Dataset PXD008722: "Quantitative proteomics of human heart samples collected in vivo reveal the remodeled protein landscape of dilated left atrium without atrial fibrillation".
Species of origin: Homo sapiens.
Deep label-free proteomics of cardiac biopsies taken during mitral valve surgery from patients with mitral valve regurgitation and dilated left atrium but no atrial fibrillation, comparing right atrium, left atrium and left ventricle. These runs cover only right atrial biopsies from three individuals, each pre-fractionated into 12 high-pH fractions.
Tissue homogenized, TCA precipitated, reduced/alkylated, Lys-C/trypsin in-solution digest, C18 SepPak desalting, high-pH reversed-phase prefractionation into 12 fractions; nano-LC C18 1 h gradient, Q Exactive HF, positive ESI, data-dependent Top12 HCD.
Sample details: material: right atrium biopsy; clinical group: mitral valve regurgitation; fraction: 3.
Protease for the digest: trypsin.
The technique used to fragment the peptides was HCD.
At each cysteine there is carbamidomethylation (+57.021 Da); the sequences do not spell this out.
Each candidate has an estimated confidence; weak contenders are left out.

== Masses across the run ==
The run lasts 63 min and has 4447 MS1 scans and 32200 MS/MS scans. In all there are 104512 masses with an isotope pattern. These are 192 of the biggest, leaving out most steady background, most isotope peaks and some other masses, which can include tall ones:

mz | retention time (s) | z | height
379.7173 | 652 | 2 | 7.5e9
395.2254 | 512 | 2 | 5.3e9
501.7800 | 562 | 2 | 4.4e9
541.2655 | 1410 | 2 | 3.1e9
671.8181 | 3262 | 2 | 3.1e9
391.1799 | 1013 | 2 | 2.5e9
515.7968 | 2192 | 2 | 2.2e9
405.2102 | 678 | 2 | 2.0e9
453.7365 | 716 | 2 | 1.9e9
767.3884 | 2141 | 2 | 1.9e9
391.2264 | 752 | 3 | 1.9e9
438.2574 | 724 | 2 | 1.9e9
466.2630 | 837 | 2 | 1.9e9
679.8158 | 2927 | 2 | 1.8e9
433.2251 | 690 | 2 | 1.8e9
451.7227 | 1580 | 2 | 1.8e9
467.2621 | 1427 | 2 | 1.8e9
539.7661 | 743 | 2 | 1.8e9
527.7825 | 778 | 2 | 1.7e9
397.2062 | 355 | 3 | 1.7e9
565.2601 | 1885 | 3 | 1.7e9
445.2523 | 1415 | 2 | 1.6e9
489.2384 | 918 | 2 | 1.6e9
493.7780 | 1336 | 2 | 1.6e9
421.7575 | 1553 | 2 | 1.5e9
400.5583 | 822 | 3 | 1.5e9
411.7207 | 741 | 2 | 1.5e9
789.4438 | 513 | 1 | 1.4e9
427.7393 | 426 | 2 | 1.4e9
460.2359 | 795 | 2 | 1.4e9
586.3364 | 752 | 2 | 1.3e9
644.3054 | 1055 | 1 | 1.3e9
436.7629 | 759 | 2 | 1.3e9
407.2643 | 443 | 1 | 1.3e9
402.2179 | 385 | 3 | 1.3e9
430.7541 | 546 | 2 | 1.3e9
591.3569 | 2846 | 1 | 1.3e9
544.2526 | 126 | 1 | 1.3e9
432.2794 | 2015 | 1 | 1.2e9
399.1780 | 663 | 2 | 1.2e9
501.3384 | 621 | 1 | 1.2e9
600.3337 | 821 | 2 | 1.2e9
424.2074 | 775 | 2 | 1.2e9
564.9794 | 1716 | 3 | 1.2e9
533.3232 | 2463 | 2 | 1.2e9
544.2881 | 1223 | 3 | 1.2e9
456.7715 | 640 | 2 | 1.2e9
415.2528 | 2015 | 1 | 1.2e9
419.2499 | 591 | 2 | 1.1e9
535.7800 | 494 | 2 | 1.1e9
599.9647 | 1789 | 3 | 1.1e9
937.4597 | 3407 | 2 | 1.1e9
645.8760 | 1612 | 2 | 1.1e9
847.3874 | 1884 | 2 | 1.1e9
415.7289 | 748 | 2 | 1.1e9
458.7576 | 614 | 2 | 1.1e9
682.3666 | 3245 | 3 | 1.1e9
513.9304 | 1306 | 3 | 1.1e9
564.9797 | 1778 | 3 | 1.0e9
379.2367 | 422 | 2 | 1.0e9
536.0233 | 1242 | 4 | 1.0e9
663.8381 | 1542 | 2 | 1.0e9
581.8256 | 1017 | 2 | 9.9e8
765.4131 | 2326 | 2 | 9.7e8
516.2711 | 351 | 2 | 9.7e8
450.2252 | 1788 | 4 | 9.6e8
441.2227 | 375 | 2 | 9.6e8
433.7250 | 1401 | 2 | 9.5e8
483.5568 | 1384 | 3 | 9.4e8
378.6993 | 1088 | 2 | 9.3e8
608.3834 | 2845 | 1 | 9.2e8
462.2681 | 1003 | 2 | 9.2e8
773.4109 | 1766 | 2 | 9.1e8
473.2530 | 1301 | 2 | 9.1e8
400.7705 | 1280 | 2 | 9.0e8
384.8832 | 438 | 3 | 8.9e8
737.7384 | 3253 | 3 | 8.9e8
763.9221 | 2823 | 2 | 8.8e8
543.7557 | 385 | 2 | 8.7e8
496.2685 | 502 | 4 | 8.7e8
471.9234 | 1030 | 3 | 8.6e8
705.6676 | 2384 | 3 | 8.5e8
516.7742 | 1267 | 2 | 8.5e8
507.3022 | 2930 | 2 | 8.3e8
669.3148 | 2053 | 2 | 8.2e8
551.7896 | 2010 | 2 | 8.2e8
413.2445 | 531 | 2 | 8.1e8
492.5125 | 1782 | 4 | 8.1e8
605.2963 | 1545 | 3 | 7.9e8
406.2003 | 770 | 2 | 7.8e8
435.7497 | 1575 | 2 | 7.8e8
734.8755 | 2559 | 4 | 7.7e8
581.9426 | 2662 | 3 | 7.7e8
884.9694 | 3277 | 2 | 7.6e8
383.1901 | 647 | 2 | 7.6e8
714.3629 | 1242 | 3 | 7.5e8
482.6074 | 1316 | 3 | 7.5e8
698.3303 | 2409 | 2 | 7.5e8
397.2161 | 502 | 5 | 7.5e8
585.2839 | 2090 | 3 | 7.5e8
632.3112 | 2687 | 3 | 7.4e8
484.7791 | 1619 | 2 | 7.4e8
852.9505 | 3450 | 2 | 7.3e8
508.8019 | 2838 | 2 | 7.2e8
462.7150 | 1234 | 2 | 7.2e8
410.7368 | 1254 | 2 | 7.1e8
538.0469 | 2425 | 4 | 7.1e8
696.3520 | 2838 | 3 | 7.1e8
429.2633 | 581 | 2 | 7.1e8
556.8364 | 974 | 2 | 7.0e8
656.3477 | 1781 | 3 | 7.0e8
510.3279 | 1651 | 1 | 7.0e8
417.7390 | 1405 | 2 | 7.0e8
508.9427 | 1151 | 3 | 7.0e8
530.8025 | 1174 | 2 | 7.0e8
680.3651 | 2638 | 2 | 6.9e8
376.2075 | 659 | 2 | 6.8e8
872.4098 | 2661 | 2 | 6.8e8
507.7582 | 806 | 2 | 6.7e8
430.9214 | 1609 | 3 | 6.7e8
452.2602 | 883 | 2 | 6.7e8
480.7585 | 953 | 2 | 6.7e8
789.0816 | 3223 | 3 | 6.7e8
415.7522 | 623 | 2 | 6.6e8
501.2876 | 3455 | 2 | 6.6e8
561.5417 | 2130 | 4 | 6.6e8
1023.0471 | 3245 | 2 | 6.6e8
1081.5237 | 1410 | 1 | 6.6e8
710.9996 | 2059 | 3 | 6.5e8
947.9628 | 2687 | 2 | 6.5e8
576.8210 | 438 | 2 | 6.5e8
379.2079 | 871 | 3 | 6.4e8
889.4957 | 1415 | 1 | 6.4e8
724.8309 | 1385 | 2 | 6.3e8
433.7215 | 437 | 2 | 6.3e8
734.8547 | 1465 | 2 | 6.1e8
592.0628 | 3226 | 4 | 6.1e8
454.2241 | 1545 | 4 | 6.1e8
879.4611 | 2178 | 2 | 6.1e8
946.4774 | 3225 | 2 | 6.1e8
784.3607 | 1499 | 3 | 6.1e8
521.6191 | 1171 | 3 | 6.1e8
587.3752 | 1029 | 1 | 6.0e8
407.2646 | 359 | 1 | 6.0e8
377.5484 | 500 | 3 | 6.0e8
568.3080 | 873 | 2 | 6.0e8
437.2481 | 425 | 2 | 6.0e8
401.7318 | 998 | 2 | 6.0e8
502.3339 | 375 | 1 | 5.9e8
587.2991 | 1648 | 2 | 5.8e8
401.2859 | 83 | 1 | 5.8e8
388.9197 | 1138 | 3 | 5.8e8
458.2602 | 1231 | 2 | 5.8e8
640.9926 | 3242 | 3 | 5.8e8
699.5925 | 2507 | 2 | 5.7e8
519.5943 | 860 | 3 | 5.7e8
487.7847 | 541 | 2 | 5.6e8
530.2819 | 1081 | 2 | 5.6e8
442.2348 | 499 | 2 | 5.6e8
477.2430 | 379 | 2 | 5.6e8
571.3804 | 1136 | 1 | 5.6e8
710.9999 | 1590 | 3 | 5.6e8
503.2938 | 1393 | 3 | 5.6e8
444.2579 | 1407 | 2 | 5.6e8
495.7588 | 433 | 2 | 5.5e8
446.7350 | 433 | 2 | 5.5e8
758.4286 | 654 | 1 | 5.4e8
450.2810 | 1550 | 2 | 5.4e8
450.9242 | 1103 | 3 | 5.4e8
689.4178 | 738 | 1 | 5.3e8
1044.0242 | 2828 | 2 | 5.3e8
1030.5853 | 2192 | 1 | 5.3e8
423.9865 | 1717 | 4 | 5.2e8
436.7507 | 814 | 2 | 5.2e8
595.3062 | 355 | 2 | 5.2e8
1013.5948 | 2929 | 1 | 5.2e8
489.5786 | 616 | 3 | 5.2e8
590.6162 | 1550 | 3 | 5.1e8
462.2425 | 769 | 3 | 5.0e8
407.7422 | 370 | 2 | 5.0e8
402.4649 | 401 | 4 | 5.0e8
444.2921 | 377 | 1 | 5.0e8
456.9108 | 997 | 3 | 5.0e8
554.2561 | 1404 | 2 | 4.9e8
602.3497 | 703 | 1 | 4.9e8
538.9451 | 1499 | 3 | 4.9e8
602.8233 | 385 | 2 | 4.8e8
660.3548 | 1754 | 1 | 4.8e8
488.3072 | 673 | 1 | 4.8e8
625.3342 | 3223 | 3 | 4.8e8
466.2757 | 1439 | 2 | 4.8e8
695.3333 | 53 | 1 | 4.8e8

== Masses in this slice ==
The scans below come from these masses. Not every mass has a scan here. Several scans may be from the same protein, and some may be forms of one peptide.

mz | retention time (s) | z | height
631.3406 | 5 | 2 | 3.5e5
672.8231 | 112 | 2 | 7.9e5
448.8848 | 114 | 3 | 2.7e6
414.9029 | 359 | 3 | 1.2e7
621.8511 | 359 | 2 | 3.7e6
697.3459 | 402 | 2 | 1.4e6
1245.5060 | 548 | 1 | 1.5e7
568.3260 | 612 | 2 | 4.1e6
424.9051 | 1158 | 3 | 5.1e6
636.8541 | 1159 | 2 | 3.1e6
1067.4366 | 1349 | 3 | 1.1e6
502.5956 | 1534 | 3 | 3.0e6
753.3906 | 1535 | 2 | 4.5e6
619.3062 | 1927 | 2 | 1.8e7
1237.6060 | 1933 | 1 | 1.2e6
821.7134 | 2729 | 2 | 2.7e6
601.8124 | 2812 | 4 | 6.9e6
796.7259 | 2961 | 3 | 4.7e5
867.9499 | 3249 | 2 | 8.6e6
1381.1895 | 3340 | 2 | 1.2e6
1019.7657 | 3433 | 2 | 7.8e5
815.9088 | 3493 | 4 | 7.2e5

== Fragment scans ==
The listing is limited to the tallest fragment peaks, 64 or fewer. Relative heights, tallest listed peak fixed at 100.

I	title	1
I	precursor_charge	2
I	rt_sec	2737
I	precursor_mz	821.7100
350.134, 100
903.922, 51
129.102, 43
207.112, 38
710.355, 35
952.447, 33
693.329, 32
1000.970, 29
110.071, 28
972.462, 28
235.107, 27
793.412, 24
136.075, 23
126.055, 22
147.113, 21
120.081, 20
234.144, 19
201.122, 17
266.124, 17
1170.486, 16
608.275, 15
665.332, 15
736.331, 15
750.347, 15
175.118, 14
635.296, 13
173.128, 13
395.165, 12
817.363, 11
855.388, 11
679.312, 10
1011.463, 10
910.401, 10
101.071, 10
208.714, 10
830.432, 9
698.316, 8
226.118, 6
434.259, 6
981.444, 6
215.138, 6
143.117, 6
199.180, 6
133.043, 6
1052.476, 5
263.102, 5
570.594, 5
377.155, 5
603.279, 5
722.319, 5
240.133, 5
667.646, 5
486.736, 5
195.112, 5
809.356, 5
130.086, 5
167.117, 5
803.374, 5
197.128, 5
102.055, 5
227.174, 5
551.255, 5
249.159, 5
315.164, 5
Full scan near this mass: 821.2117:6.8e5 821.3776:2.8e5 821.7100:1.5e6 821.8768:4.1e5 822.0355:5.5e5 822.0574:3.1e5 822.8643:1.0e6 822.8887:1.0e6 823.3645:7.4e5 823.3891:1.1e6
Peak annotations: -
Best match: no reliable match

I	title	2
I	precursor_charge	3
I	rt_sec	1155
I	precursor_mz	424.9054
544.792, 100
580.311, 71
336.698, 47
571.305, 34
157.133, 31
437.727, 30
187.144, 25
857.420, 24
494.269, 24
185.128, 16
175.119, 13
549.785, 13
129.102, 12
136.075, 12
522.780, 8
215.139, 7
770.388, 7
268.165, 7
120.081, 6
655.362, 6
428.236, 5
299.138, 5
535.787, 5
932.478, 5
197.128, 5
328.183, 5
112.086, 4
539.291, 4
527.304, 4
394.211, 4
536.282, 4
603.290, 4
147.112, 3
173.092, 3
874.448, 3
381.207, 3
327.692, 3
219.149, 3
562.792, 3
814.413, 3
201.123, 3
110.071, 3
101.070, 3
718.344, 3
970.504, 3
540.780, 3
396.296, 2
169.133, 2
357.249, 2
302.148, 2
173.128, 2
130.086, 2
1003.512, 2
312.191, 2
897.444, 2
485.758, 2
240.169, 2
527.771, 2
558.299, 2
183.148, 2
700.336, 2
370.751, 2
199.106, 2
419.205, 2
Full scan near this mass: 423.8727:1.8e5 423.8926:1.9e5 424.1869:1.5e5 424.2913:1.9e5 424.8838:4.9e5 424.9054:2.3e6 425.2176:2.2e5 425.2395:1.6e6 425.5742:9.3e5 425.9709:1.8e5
Peak annotations: 101.070 is imm. Q, 112.086 is imm. R-NH3, 157.133 is a2, 173.092 is int. AT, 173.128 is int. LS-CO, 175.119 is y1, 185.128 is b2, 187.144 is int. TL-CO, 197.128 is int. TL-H2O, 201.123 is int. LS, 215.139 is int. TL, 268.165 is b3-H2O, 328.183 is y5-NH3++, 336.698 is y5++, 394.211 is y6++, 428.236 is y3-NH3, 437.727 is y7++, 485.758 is y8-NH3++, 494.269 is y8++, 527.304 is y4-NH3, 535.787 is y9-H2O++, 536.282 is y9-NH3++, 544.792 is y9++, 571.305 is y10-H2O++, 580.311 is y10++, 655.362 is y5-NH3, 770.388 is y6-NH3, 857.420 is y7-NH3, 874.448 is y7, 970.504 is y8-NH3
Best match: LATLSDQVNRR [secure, 99%]
Protein: Unconventional myosin-XVIIIa (MYO18A, Q92614)

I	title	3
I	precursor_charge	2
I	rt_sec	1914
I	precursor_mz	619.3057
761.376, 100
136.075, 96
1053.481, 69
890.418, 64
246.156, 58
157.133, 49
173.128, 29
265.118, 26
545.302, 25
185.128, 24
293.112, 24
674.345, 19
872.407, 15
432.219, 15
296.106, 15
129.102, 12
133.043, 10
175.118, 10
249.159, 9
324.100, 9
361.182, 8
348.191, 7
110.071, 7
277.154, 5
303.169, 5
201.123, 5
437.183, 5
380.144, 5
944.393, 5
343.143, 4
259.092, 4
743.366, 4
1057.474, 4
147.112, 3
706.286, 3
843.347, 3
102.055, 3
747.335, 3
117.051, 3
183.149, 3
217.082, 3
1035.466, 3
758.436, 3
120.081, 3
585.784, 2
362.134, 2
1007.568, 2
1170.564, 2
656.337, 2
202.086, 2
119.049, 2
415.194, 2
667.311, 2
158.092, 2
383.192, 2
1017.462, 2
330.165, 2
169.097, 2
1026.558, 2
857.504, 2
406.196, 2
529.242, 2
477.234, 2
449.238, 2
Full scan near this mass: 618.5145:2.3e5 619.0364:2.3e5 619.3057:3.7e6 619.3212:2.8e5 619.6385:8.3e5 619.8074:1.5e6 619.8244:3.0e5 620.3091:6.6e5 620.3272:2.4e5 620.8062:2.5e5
Peak annotations: 102.055 is imm. E, 136.075 is imm. Y, 157.133 is a2, 158.092 is y1-NH3, 175.118 is y1, 185.128 is b2, 217.082 is int. ES, 246.156 is y2, 249.159 is int. LY-CO, 265.118 is int. YE-CO, 277.154 is int. LY, 293.112 is int. YE, 330.165 is int. SEL, 348.191 is b3, 361.182 is y3, 362.134 is int. YES-H2O, 380.144 is int. YES, 406.196 is int. LYE, 415.194 is y4-NH3, 432.219 is y4, 449.238 is a4, 477.234 is b4, 545.302 is y5, 656.337 is y6-H2O, 674.345 is y6, 743.366 is y7-H2O, 761.376 is y7, 872.407 is y8-H2O, 890.418 is y8, 1035.466 is y9-H2O, 1053.481 is y9
Best match: ALYESELADAR [secure, 99%]
Protein: Lamin-B2 (LMNB2, Q03252)

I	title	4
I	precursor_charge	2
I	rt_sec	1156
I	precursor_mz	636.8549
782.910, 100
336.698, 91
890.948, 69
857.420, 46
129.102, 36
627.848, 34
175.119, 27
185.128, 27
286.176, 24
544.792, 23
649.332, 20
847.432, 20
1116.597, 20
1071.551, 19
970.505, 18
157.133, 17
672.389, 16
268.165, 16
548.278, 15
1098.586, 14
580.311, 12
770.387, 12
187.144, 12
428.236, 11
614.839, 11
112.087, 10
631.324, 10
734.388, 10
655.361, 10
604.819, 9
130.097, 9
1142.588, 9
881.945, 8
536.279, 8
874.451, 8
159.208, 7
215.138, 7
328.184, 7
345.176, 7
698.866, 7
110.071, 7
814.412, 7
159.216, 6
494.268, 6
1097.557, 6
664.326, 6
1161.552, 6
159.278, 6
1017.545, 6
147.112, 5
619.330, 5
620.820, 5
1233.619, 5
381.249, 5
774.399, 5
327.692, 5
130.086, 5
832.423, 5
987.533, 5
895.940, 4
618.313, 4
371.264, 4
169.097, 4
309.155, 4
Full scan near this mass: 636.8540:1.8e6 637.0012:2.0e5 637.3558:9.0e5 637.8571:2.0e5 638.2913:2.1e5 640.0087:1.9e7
Same neutral mass as scan 2, in a different charge state and at about the same time. Recurring here: that scan's b2, y1, y5++, y7, y8++, y9++ and y10++.
Peak annotations: 112.087 is imm. R-NH3, 157.133 is a2, 175.119 is y1, 185.128 is b2, 187.144 is int. TL-CO, 215.138 is int. TL, 268.165 is b3-H2O, 286.176 is b3, 328.184 is y5-NH3++, 336.698 is y5++, 381.249 is b4-H2O, 428.236 is y3-NH3, 494.268 is y8++, 536.279 is y9-NH3++, 544.792 is y9++, 580.311 is y10++, 627.848 is precursor-H2O++, 655.361 is y5-NH3, 672.389 is y5, 770.387 is y6-NH3, 857.420 is y7-NH3, 874.451 is y7, 970.505 is y8-NH3, 987.533 is y8, 1071.551 is y9-NH3, 1098.586 is b10, 1142.588 is y10-NH3
Best match: LATLSDQVNRR [secure, 99%]
Protein: Unconventional myosin-XVIIIa (MYO18A, Q92614)

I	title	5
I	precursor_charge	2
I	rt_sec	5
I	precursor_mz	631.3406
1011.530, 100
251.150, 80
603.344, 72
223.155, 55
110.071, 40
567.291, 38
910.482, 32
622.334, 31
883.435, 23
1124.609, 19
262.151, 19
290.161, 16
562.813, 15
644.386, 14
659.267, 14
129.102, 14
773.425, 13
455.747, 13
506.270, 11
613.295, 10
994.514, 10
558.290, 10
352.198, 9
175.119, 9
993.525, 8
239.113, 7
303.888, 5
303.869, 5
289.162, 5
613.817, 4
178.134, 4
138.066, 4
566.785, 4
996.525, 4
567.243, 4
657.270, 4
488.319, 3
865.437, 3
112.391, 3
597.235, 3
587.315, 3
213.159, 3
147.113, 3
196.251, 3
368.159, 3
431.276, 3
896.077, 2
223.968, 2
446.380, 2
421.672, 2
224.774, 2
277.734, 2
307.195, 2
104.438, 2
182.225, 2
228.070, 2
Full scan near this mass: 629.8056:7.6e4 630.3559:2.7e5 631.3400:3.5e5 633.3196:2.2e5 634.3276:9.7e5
Peak annotations: 110.071 is imm. H, 129.102 is y1-H2O, 147.113 is y1, 223.155 is a2, 239.113 is int. TH, 251.150 is b2, 352.198 is b3, 368.159 is int. THE, 431.276 is y3, 455.747 is y7++, 506.270 is y8++, 558.290 is b9++, 562.813 is y9++, 622.334 is precursor-H2O++, 644.386 is y5, 773.425 is y6, 910.482 is y7, 993.525 is y8-H2O, 994.514 is y8-NH3, 1011.530 is y8, 1124.609 is y9
Best match: HLTHENVQRK [secure, 99%]
Protein: Splicing factor 3A subunit 3 (SF3A3, Q12874)

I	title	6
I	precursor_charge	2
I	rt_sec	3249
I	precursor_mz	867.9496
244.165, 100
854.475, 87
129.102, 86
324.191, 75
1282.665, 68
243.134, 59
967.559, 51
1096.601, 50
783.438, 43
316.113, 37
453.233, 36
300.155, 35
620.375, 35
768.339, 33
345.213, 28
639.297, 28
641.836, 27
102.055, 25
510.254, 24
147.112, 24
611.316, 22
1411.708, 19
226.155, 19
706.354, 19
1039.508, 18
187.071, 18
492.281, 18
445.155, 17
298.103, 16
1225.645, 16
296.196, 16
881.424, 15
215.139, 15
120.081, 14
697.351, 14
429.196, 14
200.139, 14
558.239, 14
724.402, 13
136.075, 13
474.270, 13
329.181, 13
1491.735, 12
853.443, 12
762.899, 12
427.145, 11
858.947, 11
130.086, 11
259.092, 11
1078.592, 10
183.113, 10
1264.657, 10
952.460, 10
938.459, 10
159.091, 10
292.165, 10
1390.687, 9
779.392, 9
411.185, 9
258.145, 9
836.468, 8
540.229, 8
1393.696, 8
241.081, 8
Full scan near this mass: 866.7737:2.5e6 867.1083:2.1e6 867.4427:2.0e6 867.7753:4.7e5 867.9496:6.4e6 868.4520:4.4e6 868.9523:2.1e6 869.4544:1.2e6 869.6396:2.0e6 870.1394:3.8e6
Peak annotations: 102.055 is imm. E, 120.081 is imm. F, 129.102 is y1-H2O, 130.086 is y1-NH3, 136.075 is imm. Y, 147.112 is y1, 183.113 is a2, 187.071 is int. EG, 215.139 is int. LE-CO, 226.155 is y2-H2O, 241.081 is int. EE-H2O, 243.134 is int. LE, 244.165 is y2, 259.092 is int. EE, 292.165 is int. YK, 296.196 is a3, 298.103 is int. EGE-H2O, 300.155 is int. LEG, 316.113 is int. EGE, 324.191 is b3, 345.213 is y3, 429.196 is int. LEGE, 445.155 is int. EGEE, 453.233 is b4, 474.270 is y4-H2O, 492.281 is y4, 510.254 is b5, 620.375 is y5, 639.297 is b6, 641.836 is y11++, 697.351 is y12-H2O++, 706.354 is y12++, 762.899 is y13++, 768.339 is b7, 783.438 is y6, 836.468 is y7-H2O, 854.475 is y7, 858.947 is precursor-H2O++, 881.424 is b8, 952.460 is b9, 967.559 is y8, 1078.592 is y9-H2O, 1096.601 is y9, 1225.645 is y10, 1264.657 is y11-H2O, 1282.665 is y11, 1390.687 is b12, 1393.696 is y12-H2O, 1411.708 is y12, 1491.735 is b13
Best match: (pyro)-QVLEGEEIAYKFTPK [secure, 99%]
Protein: Lamin-B2 (LMNB2, Q03252)

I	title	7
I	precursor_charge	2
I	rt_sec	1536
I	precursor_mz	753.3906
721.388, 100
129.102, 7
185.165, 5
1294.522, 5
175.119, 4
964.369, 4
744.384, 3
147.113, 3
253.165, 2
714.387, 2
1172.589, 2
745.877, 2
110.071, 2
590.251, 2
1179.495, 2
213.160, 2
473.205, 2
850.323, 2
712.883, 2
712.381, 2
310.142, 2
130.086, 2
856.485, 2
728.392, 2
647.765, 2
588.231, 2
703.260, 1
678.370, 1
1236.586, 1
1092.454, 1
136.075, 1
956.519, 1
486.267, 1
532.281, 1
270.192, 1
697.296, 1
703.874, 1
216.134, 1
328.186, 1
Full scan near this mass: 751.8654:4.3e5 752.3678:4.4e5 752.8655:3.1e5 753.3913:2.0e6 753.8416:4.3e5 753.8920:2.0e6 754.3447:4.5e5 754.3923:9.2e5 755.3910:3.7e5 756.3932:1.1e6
Peak annotations: 175.119 is y1, 253.165 is b2-NH3, 270.192 is b2, 486.267 is b4, 532.281 is y5, 714.387 is y7-CH4SO, 721.388 is precursor-CH4SO++, 728.392 is b6, 744.384 is precursor-H2O++, 956.519 is y9-CH4SO, 1172.589 is y11-CH4SO, 1236.586 is y11
Best match: LRSELEM(ox)VSGNVR [probable, 90%]
Protein: Target of Myb1 membrane trafficking protein (TOM1, O60784)

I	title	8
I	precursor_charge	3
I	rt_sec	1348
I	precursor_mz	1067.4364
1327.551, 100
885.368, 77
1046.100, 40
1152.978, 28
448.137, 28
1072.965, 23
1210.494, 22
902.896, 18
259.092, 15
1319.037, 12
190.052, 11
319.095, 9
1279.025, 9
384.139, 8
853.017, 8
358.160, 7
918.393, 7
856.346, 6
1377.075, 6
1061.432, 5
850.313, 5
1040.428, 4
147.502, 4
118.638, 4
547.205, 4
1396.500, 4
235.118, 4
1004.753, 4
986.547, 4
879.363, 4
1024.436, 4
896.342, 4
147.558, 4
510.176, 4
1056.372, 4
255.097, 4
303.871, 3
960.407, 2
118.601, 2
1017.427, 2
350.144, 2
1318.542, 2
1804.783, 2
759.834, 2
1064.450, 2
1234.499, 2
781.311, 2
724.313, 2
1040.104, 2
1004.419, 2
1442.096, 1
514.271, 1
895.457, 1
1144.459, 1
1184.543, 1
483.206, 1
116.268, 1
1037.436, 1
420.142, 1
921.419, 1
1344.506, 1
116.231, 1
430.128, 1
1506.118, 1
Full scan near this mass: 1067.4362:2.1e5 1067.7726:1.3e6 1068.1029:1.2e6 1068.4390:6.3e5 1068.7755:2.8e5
Peak annotations: 190.052 is b1, 235.118 is int. PH, 255.097 is b2-CH4SO, 259.092 is int. EE, 319.095 is b2, 350.144 is int. PHD, 358.160 is int. EEV, 384.139 is b3-CH4SO, 420.142 is a3, 430.128 is b3-H2O, 448.137 is b3, 483.206 is b4-CH4SO, 510.176 is int. PHDC, 514.271 is y4, 547.205 is b4, 724.313 is y13++, 759.834 is y14++, 781.311 is b6, 896.342 is b7, 902.896 is y17++, 918.393 is y26+++, 960.407 is y18++, 1004.419 is y28+++, 1004.753 is y28+++ M+1, 1024.436 is y20++, 1046.100 is precursor-CH4SO+++, 1056.372 is b8, 1061.432 is precursor-H2O+++, 1064.450 is y21-NH3++, 1072.965 is y21++, 1144.459 is y22-NH3++, 1152.978 is y22++, 1210.494 is y23++, 1234.499 is y11, 1279.025 is y24++, 1318.542 is y25-H2O++, 1319.037 is y25-NH3++, 1327.551 is y25++, 1377.075 is y26++, 1396.500 is b12, 1506.118 is y28++, 1804.783 is y17
Best match: (ac)-M(ox)EEVPHDCPGADSAQAGRGASCQGCPNQR [secure, 99%]
Protein: Cytosolic Fe-S cluster assembly factor NUBP1 (NUBP1, P53384)

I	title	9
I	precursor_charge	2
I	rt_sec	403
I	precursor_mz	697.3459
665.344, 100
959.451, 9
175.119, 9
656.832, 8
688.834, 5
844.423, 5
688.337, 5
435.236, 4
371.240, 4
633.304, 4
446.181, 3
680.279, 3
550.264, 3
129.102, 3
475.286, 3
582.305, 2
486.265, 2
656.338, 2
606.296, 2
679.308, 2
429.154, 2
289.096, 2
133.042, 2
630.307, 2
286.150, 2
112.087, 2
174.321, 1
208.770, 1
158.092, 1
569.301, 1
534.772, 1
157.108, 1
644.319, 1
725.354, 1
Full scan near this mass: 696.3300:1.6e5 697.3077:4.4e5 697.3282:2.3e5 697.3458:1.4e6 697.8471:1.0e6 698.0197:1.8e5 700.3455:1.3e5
Peak annotations: 112.087 is imm. R-NH3, 157.108 is y1-H2O, 158.092 is y1-NH3, 175.119 is y1, 371.240 is y3-CH4SO, 435.236 is y3, 486.265 is y4-CH4SO, 550.264 is y4, 665.344 is precursor-CH4SO++, 688.337 is precursor-H2O++, 688.834 is precursor-NH3++, 844.423 is b8, 959.451 is b9
Best match: RKSTQAGDDLM(ox)R [probable, 90%]
Protein: Growth arrest-specific protein 7 (GAS7, O60861)

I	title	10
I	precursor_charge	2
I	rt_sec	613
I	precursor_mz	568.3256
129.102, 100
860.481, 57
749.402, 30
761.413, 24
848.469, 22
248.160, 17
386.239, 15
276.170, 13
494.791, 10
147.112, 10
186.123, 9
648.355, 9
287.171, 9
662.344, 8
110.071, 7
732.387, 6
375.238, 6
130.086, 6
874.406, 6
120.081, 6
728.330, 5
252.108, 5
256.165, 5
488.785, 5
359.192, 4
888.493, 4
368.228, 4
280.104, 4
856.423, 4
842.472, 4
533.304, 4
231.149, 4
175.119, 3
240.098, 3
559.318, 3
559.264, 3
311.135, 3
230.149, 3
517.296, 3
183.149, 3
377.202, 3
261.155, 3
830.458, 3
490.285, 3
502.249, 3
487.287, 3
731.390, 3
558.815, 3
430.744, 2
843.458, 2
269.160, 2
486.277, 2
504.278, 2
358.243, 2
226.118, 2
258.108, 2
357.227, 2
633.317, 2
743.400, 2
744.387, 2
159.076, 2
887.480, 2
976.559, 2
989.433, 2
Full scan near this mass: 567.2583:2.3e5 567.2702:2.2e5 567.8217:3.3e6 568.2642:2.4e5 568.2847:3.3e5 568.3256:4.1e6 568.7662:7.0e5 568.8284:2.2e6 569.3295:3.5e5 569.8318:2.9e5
Peak annotations: 120.081 is imm. F, 129.102 is y1-H2O, 130.086 is y1-NH3, 147.112 is y1, 230.149 is y2-H2O, 248.160 is y2, 276.170 is b2, 357.227 is b3-H2O, 359.192 is y3-H2O, 375.238 is b3, 377.202 is y3, 430.744 is y7++, 494.791 is y8++, 533.304 is y4, 559.318 is precursor-H2O++, 662.344 is y5, 743.400 is y6-H2O, 744.387 is y6-NH3, 761.413 is y6, 842.472 is y7-H2O, 843.458 is y7-NH3, 860.481 is y7, 888.493 is b7
Best match: FKVVERETK [secure, 99%]
Protein: CCR4-NOT transcription complex subunit 3 (CNOT3, O75175)

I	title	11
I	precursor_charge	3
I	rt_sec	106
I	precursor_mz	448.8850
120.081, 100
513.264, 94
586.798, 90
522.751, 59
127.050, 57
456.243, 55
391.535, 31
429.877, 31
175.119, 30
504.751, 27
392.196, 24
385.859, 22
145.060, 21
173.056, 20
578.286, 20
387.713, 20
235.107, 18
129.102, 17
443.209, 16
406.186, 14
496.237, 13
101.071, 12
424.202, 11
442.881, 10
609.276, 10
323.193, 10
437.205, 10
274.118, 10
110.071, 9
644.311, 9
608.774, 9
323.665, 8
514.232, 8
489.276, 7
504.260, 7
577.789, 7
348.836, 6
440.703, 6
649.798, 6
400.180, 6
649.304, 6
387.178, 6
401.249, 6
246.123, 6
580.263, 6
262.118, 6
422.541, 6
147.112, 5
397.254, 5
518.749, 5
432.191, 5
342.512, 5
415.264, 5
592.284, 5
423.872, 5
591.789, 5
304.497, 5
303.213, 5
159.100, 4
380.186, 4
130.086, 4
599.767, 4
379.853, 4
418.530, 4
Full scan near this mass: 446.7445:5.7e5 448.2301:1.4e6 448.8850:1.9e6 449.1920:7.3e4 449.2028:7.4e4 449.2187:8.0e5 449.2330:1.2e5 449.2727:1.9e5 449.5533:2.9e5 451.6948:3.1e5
Peak annotations: 110.071 is imm. H, 120.081 is imm. F, 129.102 is y1-H2O, 130.086 is y1-NH3, 145.060 is a2, 147.112 is y1, 173.056 is b2, 262.118 is int. FN, 303.213 is y2, 323.193 is y5++, 342.512 is y8+++, 387.713 is y6++, 391.535 is y9+++, 429.877 is y10+++, 442.881 is precursor-H2O+++, 443.209 is precursor-NH3+++, 456.243 is y7++, 489.276 is y4, 504.260 is y8-H2O++, 504.751 is y8-NH3++, 513.264 is y8++, 577.789 is y9-H2O++, 578.286 is y9-NH3++, 586.798 is y9++, 599.767 is b10++, 644.311 is y10++
Best match: GDFNHERGERK [secure, 99%]
Protein: Sodium/potassium-transporting ATPase subunit beta-1 (ATP1B1, P05026)

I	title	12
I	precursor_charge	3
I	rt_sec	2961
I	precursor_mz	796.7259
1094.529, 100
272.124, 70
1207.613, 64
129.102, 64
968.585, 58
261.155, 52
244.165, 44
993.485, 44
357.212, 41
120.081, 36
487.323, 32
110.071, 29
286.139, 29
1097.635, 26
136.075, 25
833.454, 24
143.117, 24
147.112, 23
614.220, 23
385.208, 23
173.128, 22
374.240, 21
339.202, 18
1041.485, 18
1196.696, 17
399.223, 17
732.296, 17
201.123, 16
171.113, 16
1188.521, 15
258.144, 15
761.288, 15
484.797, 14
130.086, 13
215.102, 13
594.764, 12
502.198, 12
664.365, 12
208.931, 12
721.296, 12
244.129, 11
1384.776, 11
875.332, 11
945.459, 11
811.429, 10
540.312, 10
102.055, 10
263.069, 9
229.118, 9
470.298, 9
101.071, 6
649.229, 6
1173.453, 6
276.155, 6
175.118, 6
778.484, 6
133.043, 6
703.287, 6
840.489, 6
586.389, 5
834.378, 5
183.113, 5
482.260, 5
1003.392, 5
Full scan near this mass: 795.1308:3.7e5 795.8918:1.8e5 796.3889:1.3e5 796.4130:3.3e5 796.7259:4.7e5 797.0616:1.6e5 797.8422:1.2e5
Peak annotations: 101.071 is imm. Q, 102.055 is imm. E, 110.071 is imm. H, 120.081 is imm. F, 129.102 is y1-H2O, 130.086 is y1-NH3, 147.112 is y1, 484.797 is y8++, 502.198 is b8++, 540.312 is y9-H2O++, 614.220 is b5, 761.288 is b6, 875.332 is b7, 968.585 is y8, 1003.392 is b8, 1097.635 is y9, 1173.453 is b10-H2O, 1196.696 is y10, 1384.776 is y12
Best match: HETDMFNQSTVEPVDQLLRK isolated at M+1 [probable, 90%]
Protein: Growth arrest-specific protein 7 (GAS7, O60861)

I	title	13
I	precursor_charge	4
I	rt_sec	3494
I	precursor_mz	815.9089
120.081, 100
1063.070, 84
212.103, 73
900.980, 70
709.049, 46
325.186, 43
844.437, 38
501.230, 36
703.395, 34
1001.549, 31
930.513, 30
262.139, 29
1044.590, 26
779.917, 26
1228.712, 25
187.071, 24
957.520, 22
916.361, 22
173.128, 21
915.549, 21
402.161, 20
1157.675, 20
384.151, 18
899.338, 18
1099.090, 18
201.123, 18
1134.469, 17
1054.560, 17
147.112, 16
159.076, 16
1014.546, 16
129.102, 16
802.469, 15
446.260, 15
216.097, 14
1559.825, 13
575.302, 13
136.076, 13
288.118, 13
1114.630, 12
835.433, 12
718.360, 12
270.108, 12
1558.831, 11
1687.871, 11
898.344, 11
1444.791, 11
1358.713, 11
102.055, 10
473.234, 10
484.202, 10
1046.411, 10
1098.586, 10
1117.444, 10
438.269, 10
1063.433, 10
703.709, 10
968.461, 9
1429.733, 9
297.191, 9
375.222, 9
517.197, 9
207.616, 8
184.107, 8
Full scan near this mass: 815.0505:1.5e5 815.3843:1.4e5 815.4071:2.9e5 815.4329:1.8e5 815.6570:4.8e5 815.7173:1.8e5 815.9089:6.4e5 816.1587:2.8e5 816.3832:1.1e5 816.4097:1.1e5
Peak annotations: 102.055 is imm. E, 120.081 is imm. F, 129.102 is y1-H2O, 147.112 is y1, 159.076 is a2, 184.107 is int. PN-CO, 187.071 is b2, 212.103 is int. PN, 216.097 is int. TN, 262.139 is y2, 270.108 is b3-H2O, 288.118 is b3, 325.186 is int. PNI, 375.222 is y3, 384.151 is b4-H2O, 402.161 is b4, 438.269 is int. PNIL, 446.260 is y4, 473.234 is a5, 484.202 is b5-NH3, 501.230 is b5, 575.302 is y5, 703.395 is y6, 709.049 is y19+++, 779.917 is y14++, 802.469 is y7, 835.433 is y15-H2O++, 844.437 is y15++, 898.344 is b10-H2O, 899.338 is b10-NH3, 900.980 is y16++, 915.549 is y8, 916.361 is b10, 957.520 is y17++, 1014.546 is y18++, 1044.590 is y9, 1046.411 is b11-NH3, 1054.560 is y19-NH3++, 1063.070 is y19++, 1063.433 is b11, 1098.586 is y20++, 1099.090 is y20++ M+1, 1117.444 is b12-NH3, 1134.469 is b12, 1157.675 is y10, 1228.712 is y11, 1444.791 is y13, 1558.831 is y14, 1559.825 is y14 M+1, 1687.871 is y15
Best match: DATNVGDEGGFAPNILENSEALELVKEAIDK isolated at M+2 [secure, 99%]
Protein: Gamma-enolase (ENO2, P09104)

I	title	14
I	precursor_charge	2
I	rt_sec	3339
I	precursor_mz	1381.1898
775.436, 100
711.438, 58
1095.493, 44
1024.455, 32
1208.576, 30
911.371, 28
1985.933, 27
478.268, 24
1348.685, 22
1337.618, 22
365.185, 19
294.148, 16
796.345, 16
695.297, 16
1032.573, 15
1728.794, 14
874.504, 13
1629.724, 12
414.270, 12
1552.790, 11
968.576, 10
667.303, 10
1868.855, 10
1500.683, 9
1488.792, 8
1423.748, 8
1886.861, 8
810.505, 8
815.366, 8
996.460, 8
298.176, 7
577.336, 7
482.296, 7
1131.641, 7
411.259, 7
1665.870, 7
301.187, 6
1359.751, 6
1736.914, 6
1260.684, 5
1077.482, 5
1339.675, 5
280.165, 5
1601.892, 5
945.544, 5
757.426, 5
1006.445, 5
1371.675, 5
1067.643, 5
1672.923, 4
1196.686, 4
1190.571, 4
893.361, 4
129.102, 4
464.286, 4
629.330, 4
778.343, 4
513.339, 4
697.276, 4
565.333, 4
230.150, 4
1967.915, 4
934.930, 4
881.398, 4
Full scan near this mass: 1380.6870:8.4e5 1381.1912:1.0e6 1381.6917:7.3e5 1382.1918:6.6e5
Peak annotations: 129.102 is y1-H2O, 230.150 is y2-CH4SO, 280.165 is int. VPT-H2O, 294.148 is y2, 298.176 is int. VPT, 301.187 is y3-CH4SO, 365.185 is y3, 411.259 is int. PTVL, 414.270 is y4-CH4SO, 478.268 is y4, 482.296 is int. PTVLA, 513.339 is y5-CH4SO, 577.336 is y5, 629.330 is int. PTVLAM(ox), 667.303 is a6, 695.297 is b6, 711.438 is y7-CH4SO, 757.426 is y7-H2O, 775.436 is y7, 796.345 is b7, 810.505 is y8-CH4SO, 815.366 is b14++, 874.504 is y8, 893.361 is b8-H2O, 911.371 is b8, 934.930 is b17-H2O++, 945.544 is y9, 968.576 is y10-CH4SO, 996.460 is a9, 1006.445 is b9-H2O, 1024.455 is b9, 1032.573 is y10, 1067.643 is y11-CH4SO, 1077.482 is b10-H2O, 1095.493 is b10, 1131.641 is y11, 1190.571 is b11-H2O, 1196.686 is y12-CH4SO, 1208.576 is b11, 1260.684 is y12, 1337.618 is b12, 1348.685 is precursor-CH4SO++, 1359.751 is y13-CH4SO, 1371.675 is precursor-H2O++, 1423.748 is y13, 1488.792 is y14-CH4SO, 1500.683 is b13, 1552.790 is y14, 1629.724 is b14, 1665.870 is y15, 1728.794 is b15, 1736.914 is y16, 1868.855 is b17-H2O, 1886.861 is b17, 1967.915 is b18-H2O, 1985.933 is b18
Best match: VDIDDHTDLAIEYEVSAVPTVLAM(ox)K isolated at M+1 [secure, 99%]
Protein: Thioredoxin, mitochondrial (TXN2, Q99757)

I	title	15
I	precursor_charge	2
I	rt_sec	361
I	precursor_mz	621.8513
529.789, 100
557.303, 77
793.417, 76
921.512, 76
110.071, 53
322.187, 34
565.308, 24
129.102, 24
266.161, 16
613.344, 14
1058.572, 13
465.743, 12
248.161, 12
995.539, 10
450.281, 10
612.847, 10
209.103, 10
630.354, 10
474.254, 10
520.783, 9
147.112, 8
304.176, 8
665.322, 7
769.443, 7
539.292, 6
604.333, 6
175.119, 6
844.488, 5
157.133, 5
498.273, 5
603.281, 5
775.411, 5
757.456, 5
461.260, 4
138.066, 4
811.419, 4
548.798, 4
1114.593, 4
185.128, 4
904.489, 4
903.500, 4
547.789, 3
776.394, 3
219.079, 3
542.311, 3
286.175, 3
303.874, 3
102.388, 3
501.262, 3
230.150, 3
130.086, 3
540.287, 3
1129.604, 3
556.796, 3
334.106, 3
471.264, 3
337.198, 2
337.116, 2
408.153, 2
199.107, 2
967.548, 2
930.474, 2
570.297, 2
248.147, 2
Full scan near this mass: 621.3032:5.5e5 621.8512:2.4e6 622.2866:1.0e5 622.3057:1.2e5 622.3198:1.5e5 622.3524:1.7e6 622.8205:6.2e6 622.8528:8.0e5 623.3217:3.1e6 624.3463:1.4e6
Peak annotations: 110.071 is imm. H, 129.102 is y1-H2O, 130.086 is y1-NH3, 147.112 is y1, 157.133 is a2, 185.128 is b2, 209.103 is int. AH, 230.150 is y2-H2O, 248.161 is y2, 266.161 is int. HK, 304.176 is b3-H2O, 322.187 is b3, 337.198 is int. AHK, 450.281 is b4, 461.260 is y7++, 474.254 is y4, 498.273 is b8++, 520.783 is y8-H2O++, 529.789 is y8++, 540.287 is b9-NH3++, 548.798 is b9++, 556.796 is y9-NH3++, 565.308 is y9++, 612.847 is precursor-H2O++, 613.344 is b5, 630.354 is y5, 769.443 is b6, 775.411 is y6-H2O, 776.394 is y6-NH3, 793.417 is y6, 903.500 is y7-H2O, 904.489 is y7-NH3, 921.512 is y7, 967.548 is a8, 995.539 is b8, 1058.572 is y8, 1129.604 is y9
Best match: LAHKYRPETK [secure, 99%]
Protein: Large ribosomal subunit protein eL8 (RPL7A, P62424)

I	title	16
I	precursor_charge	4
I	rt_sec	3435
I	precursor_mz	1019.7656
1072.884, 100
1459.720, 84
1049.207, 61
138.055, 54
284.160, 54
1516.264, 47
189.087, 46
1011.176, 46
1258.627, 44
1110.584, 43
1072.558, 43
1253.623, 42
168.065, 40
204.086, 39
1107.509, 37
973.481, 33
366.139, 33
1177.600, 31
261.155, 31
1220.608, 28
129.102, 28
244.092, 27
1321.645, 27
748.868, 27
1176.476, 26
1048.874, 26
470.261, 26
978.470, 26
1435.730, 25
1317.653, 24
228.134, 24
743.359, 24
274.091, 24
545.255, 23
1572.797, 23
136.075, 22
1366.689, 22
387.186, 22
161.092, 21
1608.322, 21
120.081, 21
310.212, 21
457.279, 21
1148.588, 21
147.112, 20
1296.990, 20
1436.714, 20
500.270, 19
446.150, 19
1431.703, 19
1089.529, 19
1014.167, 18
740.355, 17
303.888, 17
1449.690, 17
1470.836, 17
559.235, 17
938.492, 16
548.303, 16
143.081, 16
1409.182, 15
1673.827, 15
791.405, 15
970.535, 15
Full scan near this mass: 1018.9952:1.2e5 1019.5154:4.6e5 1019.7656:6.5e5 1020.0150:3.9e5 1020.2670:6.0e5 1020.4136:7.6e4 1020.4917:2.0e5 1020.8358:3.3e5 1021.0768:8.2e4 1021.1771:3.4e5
Peak annotations: 129.102 is y1-H2O, 147.112 is y1, 161.092 is a2, 189.087 is b2, 261.155 is y2, 284.160 is b3-H2O, 387.186 is int. SDIA, 446.150 is int. NESD, 470.261 is int. EQVL, 545.255 is b5, 548.303 is y5, 938.492 is y16++, 973.481 is y26+++, 1011.176 is y27+++, 1048.874 is y28+++, 1049.207 is y28+++ M+1, 1072.558 is y29+++, 1072.884 is y29+++ M+1, 1148.588 is y10, 1177.600 is y32+++, 1220.608 is y33+++, 1258.627 is y34+++, 1366.689 is y24++, 1459.720 is y26++, 1516.264 is y27++, 1572.797 is y28++, 1608.322 is y29++
Best match: STINESDIAILGEVQAEKADDTERLVEMEQVLSSLNK isolated at M+1 [probable, 90%]
Protein: ABC-type organic anion transporter ABCA8 (ABCA8, O94911)

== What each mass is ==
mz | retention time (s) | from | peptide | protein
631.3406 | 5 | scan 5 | HLTHENVQRK | SF3A3
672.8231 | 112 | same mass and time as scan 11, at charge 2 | GDFNHERGERK | ATP1B1
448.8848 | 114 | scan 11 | GDFNHERGERK | ATP1B1
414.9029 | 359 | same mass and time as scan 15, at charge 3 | LAHKYRPETK | RPL7A
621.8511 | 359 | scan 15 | LAHKYRPETK | RPL7A
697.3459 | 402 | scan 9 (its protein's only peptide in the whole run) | RKSTQAGDDLM(ox)R | GAS7 (rests on one peptide)
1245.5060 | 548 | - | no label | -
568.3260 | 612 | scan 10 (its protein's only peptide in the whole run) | FKVVERETK | CNOT3 (rests on one peptide)
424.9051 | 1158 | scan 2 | LATLSDQVNRR | MYO18A
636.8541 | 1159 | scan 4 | LATLSDQVNRR | MYO18A
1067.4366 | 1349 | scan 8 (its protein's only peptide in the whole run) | (ac)-M(ox)EEVPHDCPGADSAQAGRGASCQGCPNQR | NUBP1 (rests on one peptide)
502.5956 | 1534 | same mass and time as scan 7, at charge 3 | LRSELEM(ox)VSGNVR | TOM1
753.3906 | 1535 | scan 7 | LRSELEM(ox)VSGNVR | TOM1
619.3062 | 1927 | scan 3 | ALYESELADAR | LMNB2
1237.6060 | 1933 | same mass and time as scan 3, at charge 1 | ALYESELADAR | LMNB2
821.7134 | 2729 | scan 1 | no label | -
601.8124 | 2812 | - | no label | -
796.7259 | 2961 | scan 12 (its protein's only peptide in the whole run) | HETDMFNQSTVEPVDQLLRK isolated at M+1 | GAS7 (rests on one peptide)
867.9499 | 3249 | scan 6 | (pyro)-QVLEGEEIAYKFTPK | LMNB2
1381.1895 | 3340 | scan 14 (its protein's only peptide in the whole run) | VDIDDHTDLAIEYEVSAVPTVLAM(ox)K isolated at M+1 | TXN2 (rests on one peptide)
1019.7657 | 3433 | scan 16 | STINESDIAILGEVQAEKADDTERLVEMEQVLSSLNK isolated at M+1 | ABCA8
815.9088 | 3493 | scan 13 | DATNVGDEGGFAPNILENSEALELVKEAIDK isolated at M+2 | ENO2

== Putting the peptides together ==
- Scans 3 and 6: 2 peptides of Lamin-B2 (LMNB2, Q03252). These scans cover residues 94-104 and 506-520 of its 620 residues.
- Scans 9 and 12: 2 peptides of Growth arrest-specific protein 7 (GAS7, O60861). These scans cover residues 374-385 and 431-450 of its 476 residues.